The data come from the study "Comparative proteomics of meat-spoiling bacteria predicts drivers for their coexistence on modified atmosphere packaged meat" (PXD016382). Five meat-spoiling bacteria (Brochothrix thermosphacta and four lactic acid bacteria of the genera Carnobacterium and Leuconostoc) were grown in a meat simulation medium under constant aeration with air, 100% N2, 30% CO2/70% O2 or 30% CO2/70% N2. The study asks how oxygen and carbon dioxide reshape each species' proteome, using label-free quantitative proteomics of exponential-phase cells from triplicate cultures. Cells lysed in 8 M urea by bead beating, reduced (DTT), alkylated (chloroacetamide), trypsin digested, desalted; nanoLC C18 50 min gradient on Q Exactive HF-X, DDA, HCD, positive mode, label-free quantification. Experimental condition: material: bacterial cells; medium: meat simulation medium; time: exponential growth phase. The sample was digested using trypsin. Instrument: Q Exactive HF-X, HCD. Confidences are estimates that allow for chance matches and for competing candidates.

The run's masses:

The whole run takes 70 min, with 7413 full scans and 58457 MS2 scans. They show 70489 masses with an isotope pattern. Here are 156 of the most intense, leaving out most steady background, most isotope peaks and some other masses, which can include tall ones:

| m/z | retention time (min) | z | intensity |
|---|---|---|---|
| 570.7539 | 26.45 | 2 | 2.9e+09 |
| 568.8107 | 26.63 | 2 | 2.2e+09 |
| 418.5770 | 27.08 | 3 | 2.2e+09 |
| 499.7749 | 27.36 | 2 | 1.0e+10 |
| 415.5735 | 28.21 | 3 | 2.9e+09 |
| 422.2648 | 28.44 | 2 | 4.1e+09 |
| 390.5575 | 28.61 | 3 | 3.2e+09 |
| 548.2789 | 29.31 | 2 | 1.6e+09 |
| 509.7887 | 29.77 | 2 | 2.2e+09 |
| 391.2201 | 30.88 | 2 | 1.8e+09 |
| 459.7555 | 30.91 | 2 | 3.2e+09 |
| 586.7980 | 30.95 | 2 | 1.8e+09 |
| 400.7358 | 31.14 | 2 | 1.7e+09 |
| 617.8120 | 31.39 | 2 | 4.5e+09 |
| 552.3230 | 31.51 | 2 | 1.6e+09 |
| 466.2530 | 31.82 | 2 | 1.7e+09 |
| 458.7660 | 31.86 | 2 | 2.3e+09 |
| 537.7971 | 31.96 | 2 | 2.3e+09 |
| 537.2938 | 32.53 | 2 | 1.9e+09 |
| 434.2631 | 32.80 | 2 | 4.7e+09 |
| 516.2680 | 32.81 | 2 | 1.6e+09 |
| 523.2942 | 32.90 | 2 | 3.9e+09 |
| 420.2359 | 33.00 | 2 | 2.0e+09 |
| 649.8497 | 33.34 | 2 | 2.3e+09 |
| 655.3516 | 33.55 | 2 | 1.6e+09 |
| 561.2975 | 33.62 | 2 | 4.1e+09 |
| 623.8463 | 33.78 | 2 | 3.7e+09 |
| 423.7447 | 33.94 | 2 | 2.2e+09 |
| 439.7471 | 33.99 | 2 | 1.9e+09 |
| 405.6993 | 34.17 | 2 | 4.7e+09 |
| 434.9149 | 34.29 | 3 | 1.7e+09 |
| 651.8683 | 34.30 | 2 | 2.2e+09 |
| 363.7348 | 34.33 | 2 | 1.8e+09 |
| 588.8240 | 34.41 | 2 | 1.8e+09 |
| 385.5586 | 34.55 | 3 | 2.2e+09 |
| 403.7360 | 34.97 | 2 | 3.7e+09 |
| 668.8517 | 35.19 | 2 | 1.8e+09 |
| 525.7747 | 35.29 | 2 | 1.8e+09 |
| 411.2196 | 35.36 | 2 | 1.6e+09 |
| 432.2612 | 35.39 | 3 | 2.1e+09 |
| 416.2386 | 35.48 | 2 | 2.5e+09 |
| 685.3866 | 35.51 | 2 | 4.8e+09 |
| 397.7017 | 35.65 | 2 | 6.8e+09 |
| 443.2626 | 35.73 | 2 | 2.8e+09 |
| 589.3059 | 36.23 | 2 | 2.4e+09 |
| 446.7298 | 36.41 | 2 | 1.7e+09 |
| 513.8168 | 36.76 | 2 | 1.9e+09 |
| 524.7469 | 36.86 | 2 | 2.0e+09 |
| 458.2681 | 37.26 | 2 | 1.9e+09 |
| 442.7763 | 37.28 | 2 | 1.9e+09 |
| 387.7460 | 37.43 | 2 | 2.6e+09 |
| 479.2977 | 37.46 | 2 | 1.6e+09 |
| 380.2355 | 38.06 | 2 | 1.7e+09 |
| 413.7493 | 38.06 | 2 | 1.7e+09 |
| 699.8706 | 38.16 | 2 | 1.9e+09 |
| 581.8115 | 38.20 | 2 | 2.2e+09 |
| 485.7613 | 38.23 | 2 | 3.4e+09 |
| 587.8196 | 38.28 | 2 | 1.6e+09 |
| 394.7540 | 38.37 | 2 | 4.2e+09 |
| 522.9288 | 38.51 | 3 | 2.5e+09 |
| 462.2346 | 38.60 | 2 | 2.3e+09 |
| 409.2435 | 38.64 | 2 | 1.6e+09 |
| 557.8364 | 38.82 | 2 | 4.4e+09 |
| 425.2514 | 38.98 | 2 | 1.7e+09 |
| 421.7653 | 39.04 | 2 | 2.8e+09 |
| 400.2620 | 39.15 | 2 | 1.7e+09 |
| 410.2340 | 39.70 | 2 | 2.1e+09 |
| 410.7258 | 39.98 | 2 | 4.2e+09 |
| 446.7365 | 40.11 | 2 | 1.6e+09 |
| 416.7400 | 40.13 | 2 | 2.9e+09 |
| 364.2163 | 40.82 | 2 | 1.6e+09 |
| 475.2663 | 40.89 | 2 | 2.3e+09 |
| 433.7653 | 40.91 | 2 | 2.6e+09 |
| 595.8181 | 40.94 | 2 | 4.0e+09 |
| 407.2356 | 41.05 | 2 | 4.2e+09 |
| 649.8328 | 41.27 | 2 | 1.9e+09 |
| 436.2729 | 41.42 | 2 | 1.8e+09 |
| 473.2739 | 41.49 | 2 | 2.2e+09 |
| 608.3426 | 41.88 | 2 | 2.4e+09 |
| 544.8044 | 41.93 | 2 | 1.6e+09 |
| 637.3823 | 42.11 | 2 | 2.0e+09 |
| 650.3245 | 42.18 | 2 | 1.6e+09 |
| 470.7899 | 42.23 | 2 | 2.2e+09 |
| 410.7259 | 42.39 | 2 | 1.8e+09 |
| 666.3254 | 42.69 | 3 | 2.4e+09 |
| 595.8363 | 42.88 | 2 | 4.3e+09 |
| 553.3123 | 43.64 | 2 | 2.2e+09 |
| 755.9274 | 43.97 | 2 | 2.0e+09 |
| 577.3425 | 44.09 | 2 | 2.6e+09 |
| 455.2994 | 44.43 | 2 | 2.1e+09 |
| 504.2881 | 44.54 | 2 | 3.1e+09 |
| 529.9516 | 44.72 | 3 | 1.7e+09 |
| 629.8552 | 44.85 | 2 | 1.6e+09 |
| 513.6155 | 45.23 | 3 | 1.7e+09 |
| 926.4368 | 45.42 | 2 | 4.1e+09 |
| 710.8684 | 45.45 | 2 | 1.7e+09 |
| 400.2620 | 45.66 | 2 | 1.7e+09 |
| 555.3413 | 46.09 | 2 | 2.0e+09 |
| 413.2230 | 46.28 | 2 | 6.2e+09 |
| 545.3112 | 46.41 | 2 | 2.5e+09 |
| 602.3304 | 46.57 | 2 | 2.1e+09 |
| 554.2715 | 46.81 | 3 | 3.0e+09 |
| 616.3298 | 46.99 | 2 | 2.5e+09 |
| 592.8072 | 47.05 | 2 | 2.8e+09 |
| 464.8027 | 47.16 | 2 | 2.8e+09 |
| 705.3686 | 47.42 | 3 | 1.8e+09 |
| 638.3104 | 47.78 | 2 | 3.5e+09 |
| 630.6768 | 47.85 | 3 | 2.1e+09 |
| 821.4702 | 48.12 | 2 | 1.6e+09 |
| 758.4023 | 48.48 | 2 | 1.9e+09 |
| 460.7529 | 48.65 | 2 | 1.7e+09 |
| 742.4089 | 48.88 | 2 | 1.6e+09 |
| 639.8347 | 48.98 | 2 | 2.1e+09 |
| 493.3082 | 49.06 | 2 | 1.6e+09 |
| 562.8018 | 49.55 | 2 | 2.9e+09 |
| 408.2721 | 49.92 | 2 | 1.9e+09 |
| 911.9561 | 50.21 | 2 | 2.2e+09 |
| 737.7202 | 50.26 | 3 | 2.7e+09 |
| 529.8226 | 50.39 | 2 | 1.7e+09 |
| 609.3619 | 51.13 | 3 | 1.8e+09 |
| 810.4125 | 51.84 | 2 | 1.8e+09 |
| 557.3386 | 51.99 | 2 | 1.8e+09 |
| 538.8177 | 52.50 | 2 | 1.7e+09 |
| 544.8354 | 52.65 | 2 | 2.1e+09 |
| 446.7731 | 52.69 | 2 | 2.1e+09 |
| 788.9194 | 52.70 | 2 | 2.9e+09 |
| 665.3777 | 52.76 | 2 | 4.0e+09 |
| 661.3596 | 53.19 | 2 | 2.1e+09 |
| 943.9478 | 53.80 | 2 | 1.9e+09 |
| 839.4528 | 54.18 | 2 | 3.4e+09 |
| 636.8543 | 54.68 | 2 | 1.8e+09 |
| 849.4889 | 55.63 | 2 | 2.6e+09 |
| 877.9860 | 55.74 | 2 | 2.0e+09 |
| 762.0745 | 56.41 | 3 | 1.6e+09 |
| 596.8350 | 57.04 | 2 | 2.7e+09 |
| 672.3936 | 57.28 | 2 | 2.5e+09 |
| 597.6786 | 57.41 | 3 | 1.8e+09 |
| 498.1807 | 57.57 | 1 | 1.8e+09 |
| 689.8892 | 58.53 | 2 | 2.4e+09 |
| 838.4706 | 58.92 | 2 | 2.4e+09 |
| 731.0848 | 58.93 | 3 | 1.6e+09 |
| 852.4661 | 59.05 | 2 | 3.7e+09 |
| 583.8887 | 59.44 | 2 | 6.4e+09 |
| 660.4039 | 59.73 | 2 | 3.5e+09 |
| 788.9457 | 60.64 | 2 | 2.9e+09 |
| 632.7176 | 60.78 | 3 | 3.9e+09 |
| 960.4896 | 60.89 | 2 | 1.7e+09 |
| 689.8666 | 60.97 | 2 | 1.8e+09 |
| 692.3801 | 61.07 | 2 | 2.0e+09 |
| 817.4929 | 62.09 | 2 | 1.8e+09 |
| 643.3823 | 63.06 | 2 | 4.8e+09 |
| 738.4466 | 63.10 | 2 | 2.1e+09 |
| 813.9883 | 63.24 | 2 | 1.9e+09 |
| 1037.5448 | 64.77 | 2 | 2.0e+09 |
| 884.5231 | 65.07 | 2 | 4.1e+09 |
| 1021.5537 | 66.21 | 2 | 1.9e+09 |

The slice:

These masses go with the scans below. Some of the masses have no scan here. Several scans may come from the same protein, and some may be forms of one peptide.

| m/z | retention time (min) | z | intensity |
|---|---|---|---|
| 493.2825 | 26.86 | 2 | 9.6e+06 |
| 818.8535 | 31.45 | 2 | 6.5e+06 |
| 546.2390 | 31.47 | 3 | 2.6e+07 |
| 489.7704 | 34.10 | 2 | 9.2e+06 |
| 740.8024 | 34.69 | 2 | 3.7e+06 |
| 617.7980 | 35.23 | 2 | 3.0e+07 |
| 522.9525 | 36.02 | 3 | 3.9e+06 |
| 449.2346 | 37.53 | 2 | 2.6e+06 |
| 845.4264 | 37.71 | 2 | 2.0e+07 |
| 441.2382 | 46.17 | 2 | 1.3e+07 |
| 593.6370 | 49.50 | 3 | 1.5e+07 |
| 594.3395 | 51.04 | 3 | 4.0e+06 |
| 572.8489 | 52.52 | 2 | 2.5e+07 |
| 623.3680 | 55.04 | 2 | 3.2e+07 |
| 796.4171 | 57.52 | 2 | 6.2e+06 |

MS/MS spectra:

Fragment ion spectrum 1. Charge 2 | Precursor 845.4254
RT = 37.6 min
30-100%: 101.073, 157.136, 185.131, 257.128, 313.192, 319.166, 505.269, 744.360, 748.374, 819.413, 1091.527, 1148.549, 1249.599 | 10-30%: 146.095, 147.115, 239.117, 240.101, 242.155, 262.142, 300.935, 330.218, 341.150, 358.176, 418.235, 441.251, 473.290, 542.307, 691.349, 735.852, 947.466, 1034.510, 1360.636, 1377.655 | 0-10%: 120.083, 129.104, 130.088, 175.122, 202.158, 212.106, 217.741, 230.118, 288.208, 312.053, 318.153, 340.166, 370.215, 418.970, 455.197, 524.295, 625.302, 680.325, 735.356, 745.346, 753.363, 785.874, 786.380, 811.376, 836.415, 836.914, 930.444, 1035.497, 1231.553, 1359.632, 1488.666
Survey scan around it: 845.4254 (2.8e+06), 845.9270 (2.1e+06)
Best candidate: ALQQTGGSQAGWSVGDK - 99%
From: ATP-dependent DNA helicase (pcrA, A0A2X0S2N2)
Fragment matches:
1148.549,y12
319.166,y3
1249.599,y13
505.269,y5
101.073,immonium Q
748.374,y7
313.192,b3
157.136,a2
257.128,internal QQ
185.131,b2
744.360,y15-H2O 2+
819.413,y8
1091.527,y11
1377.655,y14
418.235,y4
1360.636,y14-NH3
1034.510,y10
147.115,y1
441.251,b4
691.349,y6
242.155,internal LQ
262.142,y2
947.466,y9
358.176,internal QQT
129.104,y1-H2O
836.914,parent-NH3 2+
230.118,internal QT
370.215,internal LQQ
340.166,internal QQT-H2O
680.325,y14-H2O 2+
212.106,internal QT-H2O
524.295,b5-H2O
930.444,y9-NH3
836.415,parent-H2O 2+
130.088,y1-NH3
753.363,y15 2+
625.302,y13 2+

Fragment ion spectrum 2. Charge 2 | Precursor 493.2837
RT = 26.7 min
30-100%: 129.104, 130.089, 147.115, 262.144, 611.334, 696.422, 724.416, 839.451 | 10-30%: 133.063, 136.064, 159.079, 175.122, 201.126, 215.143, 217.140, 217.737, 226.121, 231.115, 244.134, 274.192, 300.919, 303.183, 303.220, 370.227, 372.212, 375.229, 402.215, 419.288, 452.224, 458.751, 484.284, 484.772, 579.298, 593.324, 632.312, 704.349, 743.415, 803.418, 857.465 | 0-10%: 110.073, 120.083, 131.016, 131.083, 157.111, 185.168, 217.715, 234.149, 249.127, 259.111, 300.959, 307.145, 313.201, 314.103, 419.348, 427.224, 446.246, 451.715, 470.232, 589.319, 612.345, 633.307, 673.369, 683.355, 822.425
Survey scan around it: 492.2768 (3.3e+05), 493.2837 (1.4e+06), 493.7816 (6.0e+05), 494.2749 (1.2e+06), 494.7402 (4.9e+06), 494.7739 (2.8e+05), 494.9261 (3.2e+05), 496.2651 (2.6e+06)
Best candidate: RGVGPGSLDK - 85%; another sequence or form - 15%
From: ATP-dependent DNA helicase (pcrA, A0A2X0S2N2)
Fragment matches:
129.104,y1-H2O
147.115,y1
839.451,b9
262.144,y2
130.089,y1-NH3
696.422,a8
611.334,b7
724.416,b8
484.772,parent-NH3 2+
244.134,y2-H2O
375.229,y3
370.227,b4
593.324,b7-H2O
313.201,b3
470.232,internal PGSLD
822.425,b9-NH3

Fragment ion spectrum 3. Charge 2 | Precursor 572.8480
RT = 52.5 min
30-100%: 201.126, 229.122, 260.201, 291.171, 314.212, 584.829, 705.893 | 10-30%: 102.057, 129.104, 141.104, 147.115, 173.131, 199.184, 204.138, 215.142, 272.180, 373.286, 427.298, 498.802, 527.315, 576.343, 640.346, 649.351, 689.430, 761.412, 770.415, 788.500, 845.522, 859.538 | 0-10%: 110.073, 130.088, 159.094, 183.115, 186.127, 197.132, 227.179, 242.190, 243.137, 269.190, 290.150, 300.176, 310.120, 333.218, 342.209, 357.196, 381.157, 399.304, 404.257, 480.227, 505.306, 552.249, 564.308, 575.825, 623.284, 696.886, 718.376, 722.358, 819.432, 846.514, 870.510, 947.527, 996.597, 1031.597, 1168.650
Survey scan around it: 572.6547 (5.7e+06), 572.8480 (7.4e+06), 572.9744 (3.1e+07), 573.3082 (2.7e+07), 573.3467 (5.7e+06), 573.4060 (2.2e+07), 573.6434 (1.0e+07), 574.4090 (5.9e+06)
Best candidate: IWGVGTVVSVK - 90%
From: ATP-dependent DNA helicase (pcrA, A0A2X0S2N2)
Fragment matches:
147.115,y1
689.430,y7
845.522,y9
129.104,y1-H2O
788.500,y8
272.180,a2
300.176,b2
130.088,y1-NH3
159.094,immonium W
357.196,b3
333.218,y3
1031.597,y10

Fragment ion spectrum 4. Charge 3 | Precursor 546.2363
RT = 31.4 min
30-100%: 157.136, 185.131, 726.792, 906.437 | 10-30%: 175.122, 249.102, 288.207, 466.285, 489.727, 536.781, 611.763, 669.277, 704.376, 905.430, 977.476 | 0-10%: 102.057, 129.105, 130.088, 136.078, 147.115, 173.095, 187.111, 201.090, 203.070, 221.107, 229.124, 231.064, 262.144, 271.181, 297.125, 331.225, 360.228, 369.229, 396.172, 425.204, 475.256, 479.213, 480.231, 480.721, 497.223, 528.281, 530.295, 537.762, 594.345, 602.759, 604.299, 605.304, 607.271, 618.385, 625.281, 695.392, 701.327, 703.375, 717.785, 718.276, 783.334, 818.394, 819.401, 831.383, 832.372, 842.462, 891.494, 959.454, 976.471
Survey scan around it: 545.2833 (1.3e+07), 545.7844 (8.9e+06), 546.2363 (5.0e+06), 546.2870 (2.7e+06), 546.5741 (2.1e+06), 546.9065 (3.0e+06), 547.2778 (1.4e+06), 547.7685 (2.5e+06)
Best candidate: ALDDEDEMEEERR - 99%
From: ATP-dependent DNA helicase (pcrA, A0A2X0S2N2)
Fragment matches:
157.136,a2
726.792,y11 2+
185.131,b2
669.277,y10 2+
175.122,y1
611.763,y9 2+
489.727,y7 2+
783.334,y12 2+
331.225,y2
718.276,y11-NH3 2+
425.204,y6 2+
102.057,immonium E
717.785,y11-H2O 2+
602.759,y9-H2O 2+
203.070,internal DD-CO
832.372,y6-NH3
701.327,y5-NH3
231.064,internal DD
480.721,y7-H2O 2+
229.124,internal LD
831.383,y6-H2O
Likely interfering peptide: LASDVEDNVK/2 at m/z 545.28, with y1 147.115, y3 360.228, y4 475.256, y5 604.299, y6 703.375, y8 905.430, y9 976.471

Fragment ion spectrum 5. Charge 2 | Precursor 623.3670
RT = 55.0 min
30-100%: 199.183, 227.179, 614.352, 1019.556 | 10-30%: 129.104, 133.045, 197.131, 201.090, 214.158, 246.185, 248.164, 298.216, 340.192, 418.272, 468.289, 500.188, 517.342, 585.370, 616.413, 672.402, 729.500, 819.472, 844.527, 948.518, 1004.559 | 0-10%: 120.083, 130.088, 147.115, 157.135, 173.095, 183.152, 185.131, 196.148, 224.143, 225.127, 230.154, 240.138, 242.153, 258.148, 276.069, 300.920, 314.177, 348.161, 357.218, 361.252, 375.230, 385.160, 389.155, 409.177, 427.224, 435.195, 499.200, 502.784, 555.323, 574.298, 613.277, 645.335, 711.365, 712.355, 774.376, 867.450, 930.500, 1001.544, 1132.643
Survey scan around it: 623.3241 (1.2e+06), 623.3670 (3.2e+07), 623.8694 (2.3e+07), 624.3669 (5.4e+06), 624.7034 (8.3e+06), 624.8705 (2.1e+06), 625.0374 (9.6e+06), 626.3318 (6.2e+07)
Best candidate: LLAEFSPIEKV - 99%
From: ATP-dependent DNA helicase (pcrA, A0A2X0S2N2)
Fragment matches:
199.183,a2
1019.556,y9
227.179,b2
585.370,y5
819.472,y7
672.402,y6
948.518,y8
246.185,y2
298.216,b3
201.090,internal AE
468.289,internal PIEK
340.192,internal PIE
240.138,internal EK-H2O
375.230,y3
1132.643,y10
185.131,internal LA
173.095,internal AE-CO
120.083,immonium F
314.177,internal LAE
258.148,internal EK
930.500,y8-H2O
427.224,internal SPIE
357.218,y3-H2O
348.161,internal AEF
157.135,internal LA-CO
435.195,internal AEFS
1001.544,y9-H2O
230.154,internal EK-CO
Likely interfering peptide: QLC[Carbamidomethyl]DLVVGLTK/2 at m/z 623.36, with y1 147.115, b2 242.153, y2 248.164, y3 361.252, y4 418.272, y5 517.342, y6 616.413, y7 729.500, y8 844.527, y9 1004.559

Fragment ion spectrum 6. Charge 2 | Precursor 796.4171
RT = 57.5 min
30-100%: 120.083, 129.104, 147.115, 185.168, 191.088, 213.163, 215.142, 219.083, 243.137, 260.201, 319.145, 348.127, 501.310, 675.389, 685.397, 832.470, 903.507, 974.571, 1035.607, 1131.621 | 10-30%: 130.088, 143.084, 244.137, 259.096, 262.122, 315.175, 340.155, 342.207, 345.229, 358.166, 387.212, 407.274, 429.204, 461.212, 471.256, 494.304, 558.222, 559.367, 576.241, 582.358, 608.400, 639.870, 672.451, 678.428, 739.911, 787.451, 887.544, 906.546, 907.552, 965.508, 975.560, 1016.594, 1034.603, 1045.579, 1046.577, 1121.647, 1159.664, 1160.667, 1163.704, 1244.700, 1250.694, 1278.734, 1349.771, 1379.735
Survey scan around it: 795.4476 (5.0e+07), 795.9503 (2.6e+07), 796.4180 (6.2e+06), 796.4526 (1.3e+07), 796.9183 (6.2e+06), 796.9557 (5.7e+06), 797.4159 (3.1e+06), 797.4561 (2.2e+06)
Best candidate: SMELDIAFPSPTGVK - 99%
From: ATP-dependent DNA helicase (pcrA, A0A2X0S2N2)
Fragment matches:
685.397,y7
903.507,y9
832.470,y8
348.127,b3
129.104,y1-H2O
120.083,immonium F
219.083,b2
147.115,y1
191.088,a2
501.310,y5
1131.621,y11
576.241,b5
358.166,internal ELD
1016.594,y10
130.088,y1-NH3
342.207,internal LDI
340.155,internal ELD-H2O
1244.700,y12
471.256,internal ELDI
461.212,b4

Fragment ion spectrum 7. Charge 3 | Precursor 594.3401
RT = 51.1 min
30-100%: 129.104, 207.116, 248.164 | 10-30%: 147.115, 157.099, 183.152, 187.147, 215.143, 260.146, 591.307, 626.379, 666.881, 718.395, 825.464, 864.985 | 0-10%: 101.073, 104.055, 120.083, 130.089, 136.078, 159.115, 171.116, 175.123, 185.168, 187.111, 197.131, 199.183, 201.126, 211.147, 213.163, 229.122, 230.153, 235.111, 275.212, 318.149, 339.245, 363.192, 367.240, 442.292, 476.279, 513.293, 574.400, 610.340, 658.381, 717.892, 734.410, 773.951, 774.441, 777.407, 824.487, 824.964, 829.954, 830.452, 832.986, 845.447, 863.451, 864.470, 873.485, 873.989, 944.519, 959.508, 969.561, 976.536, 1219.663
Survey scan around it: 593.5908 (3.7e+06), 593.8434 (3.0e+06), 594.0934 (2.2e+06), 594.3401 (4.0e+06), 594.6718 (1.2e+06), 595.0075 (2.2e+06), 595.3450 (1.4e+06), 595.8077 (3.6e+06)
Best candidate: SFTILDSSDQLTVVKK - 90%
From: ATP-dependent DNA helicase (pcrA, A0A2X0S2N2)
Fragment matches:
129.104,y1-H2O
207.116,a2
147.115,y1
666.881,y12 2+
120.083,immonium F
130.089,y1-NH3
235.111,b2
574.400,y5
773.951,y14 2+
101.073,immonium Q
318.149,b3-H2O
275.212,y2
1219.663,y11
610.340,y11 2+
Likely interfering peptide: GVMKPIPTLYRPLQSVDIDTK/4 at m/z 593.59, with b2 157.099, y2 248.164, y3 363.192, y4 476.279, b5 513.293, y5 591.307, b6 626.379, y7 777.407, b8 824.487

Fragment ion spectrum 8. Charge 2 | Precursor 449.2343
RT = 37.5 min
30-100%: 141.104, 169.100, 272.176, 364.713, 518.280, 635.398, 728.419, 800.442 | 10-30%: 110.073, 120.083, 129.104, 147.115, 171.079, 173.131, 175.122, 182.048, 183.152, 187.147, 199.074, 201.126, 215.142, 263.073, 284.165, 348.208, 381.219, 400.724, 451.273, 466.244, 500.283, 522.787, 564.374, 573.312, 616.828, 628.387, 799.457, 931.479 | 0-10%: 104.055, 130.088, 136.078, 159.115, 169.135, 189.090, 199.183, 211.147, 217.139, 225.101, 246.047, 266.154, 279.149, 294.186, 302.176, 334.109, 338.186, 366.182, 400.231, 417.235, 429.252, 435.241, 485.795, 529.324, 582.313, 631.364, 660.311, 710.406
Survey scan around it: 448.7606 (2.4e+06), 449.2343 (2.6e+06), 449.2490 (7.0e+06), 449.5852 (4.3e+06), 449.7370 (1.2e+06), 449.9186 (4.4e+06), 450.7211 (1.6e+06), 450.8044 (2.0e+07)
Best candidate: DM[Oxidation]AILYR - 90%
From: ATP-dependent DNA helicase (pcrA, A0A2X0S2N2)
Fragment matches:
635.398,y5
451.273,y3
263.073,b2
175.122,y1
199.074,b2-CH4SO
136.078,immonium Y
334.109,b3
338.186,y2
417.235,parent-CH4SO 2+
104.055,immonium M

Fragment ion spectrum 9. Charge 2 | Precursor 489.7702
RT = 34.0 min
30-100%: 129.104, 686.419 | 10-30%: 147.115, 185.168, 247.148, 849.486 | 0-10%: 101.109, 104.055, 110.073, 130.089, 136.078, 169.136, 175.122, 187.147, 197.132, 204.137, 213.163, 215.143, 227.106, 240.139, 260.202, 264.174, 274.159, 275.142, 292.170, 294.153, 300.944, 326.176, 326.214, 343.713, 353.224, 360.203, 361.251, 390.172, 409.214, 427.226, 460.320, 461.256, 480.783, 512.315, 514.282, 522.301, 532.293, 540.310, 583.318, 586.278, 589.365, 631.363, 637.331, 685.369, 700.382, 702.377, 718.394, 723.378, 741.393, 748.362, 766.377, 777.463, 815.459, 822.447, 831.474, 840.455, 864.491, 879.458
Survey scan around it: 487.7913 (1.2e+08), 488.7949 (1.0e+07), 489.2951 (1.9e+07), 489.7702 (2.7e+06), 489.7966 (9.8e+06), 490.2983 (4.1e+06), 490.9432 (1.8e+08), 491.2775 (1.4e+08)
Best candidate: VLEETLM[Oxidation]K - 90%
From: ATP-dependent DNA helicase (pcrA, A0A2X0S2N2)
Fragment matches:
129.104,y1-H2O
185.168,a2
147.115,y1
130.089,y1-NH3
766.377,y6
702.377,y6-CH4SO
213.163,b2
294.153,y2
101.109,immonium K
879.458,y7
637.331,y5
815.459,y7-CH4SO
748.362,y6-H2O
104.055,immonium M
Likely interfering peptide: KYPEVTIK/2 at m/z 489.29, with y2 260.202, b2 292.170, y3 361.251, y4 460.320, y5 589.365, y6 686.419, b7 831.474, y7 849.486

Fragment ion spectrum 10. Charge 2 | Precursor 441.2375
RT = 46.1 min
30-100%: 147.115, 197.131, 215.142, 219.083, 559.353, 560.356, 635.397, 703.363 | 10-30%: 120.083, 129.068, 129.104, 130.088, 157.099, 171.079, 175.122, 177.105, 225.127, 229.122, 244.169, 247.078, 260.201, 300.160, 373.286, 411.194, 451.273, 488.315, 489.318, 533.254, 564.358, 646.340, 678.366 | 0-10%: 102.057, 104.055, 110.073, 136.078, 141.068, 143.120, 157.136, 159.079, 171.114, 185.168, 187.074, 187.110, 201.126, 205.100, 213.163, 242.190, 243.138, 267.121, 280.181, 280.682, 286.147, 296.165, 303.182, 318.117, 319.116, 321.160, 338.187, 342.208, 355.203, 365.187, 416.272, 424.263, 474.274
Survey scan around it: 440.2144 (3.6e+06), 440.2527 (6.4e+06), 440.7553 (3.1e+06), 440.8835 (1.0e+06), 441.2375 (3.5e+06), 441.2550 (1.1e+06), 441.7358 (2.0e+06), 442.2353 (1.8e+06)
Against scan 8, the neutral mass is about 15.99 Da lighter. Shared peaks include that scan's y1, y2, y3 and y5. Moved by the same mass: that scan's b2 to 247.078, b3 to 318.117.
Best candidate: DMAILYR - 99%
From: ATP-dependent DNA helicase (pcrA, A0A2X0S2N2)
Fragment matches:
635.397,y5
219.083,a2
247.078,b2
564.358,y4
451.273,y3
175.122,y1
318.117,b3
338.187,y2
136.078,immonium Y
321.160,y2-NH3
104.055,immonium M

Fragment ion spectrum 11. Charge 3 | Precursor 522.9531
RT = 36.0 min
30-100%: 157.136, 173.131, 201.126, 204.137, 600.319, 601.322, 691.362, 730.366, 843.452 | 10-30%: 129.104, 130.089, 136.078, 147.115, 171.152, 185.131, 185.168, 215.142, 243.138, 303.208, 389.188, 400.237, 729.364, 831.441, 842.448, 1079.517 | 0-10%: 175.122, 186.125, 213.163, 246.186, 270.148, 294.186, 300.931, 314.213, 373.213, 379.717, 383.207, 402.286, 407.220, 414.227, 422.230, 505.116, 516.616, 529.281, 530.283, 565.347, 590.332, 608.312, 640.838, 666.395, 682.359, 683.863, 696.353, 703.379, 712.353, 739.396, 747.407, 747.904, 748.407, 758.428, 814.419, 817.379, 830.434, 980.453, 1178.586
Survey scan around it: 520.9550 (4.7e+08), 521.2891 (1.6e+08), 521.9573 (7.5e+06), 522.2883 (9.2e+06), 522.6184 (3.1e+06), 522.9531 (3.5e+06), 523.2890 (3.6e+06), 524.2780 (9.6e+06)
Best candidate: ALTEREEATYVVGK at M+1 - 99%
From: ATP-dependent DNA helicase (pcrA, A0A2X0S2N2)
Fragment matches:
157.136,a2
691.362,y12 2+
204.137,y2
303.208,y3
136.078,immonium Y
129.104,y1-H2O
147.115,y1
185.131,b2
130.089,y1-NH3
640.838,y11 2+
682.359,b6-H2O
186.125,y2-H2O
565.347,y5
748.407,y13 2+ isotope
747.904,y13 2+
516.616,parent-H2O 3+
739.396,y13-NH3 2+
666.395,y6

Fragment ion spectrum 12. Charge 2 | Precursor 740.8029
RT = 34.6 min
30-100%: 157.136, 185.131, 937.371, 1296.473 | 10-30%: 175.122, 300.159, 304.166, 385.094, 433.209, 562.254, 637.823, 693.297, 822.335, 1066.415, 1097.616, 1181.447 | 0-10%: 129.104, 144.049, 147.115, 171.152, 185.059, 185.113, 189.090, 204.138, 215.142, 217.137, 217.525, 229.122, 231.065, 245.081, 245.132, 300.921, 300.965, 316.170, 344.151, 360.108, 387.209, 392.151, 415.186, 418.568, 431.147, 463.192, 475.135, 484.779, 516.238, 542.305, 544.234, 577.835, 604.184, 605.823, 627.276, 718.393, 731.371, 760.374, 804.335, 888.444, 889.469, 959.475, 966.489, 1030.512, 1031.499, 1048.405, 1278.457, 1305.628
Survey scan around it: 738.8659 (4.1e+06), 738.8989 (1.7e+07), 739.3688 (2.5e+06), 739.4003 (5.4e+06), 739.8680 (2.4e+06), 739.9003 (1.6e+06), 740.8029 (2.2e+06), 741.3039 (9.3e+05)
Best candidate: ALDDEDEMEEER - 99%
From: ATP-dependent DNA helicase (pcrA, A0A2X0S2N2)
Fragment matches:
157.136,a2
1296.473,y10
185.131,b2
937.371,y7
693.297,y5
1181.447,y9
175.122,y1
822.335,y6
1066.415,y8
562.254,y4
433.209,y3
300.159,b3
304.166,y2
231.065,internal DD
360.108,internal DDE
415.186,b4
245.081,internal DE
1048.405,y8-H2O
229.122,internal LD
475.135,internal DDED
1278.457,y10-H2O
544.234,b5
344.151,internal LDD
804.335,y6-H2O
516.238,a5

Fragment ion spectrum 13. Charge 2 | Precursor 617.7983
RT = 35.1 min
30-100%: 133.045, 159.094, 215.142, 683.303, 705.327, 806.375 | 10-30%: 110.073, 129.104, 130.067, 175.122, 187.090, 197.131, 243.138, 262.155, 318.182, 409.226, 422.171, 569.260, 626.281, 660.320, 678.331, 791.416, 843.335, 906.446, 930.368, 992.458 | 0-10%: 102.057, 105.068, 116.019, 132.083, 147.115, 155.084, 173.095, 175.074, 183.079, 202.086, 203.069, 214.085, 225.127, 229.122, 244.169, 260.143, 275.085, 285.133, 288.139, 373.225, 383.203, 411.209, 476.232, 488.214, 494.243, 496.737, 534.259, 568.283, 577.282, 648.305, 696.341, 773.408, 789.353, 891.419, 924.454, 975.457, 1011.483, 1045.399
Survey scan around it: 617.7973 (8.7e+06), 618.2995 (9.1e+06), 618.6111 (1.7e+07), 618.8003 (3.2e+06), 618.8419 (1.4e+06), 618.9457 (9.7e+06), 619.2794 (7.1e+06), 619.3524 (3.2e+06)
Best candidate: ELWTGNSEGNK - 99%
From: ATP-dependent DNA helicase (pcrA, A0A2X0S2N2)
Fragment matches:
159.094,immonium W
215.142,a2
806.375,y8
705.327,y7
992.458,y9
243.138,b2
318.182,y3
129.104,y1-H2O
411.209,b3-H2O
534.259,y5
225.127,b2-H2O
102.057,a1
648.305,y6
147.115,y1
202.086,internal NS
288.139,internal WT
496.737,y9 2+
260.143,internal WT-CO
789.353,y8-NH3
Likely interfering peptide: EAGVHTTIDSC[Carbamidomethyl]GGC[Carbamidomethyl]FSR/3 at m/z 618.61, with y1 175.122, y2 262.155, y3 409.226, b5 494.243, y4 569.260, y5 626.281, y6 683.303, b7 696.341, y7 843.335, b9 924.454, y8 930.368, b10 1011.483, y9 1045.399

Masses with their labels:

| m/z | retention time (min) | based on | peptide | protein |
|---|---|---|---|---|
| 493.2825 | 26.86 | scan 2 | RGVGPGSLDK | pcrA |
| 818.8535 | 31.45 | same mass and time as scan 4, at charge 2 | ALDDEDEMEEERR | pcrA |
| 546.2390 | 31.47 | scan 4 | ALDDEDEMEEERR | pcrA |
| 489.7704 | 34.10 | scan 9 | VLEETLM[Oxidation]K | pcrA |
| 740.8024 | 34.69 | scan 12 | ALDDEDEMEEER | pcrA |
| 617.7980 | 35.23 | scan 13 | ELWTGNSEGNK | pcrA |
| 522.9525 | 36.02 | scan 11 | ALTEREEATYVVGK at M+1 | pcrA |
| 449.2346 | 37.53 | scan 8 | DM[Oxidation]AILYR | pcrA |
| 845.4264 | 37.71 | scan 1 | ALQQTGGSQAGWSVGDK | pcrA |
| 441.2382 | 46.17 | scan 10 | DMAILYR | pcrA |
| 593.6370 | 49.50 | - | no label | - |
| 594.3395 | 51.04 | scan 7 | SFTILDSSDQLTVVKK | pcrA |
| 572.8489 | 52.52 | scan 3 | IWGVGTVVSVK | pcrA |
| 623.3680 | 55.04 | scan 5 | LLAEFSPIEKV | pcrA |
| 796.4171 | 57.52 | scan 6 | SMELDIAFPSPTGVK | pcrA |

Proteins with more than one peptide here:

- Scans 1, 2, 3, 4, 5, 6, 7, 8, 9, 10, 11, 12 and 13: 12 peptides of ATP-dependent DNA helicase (pcrA, A0A2X0S2N2). These scans cover residues 112-127, 310-320, 326-339, 351-357, 364-371, 418-427, 588-600, 674-690, 695-705, 710-724 and 726-736 of its 736 residues.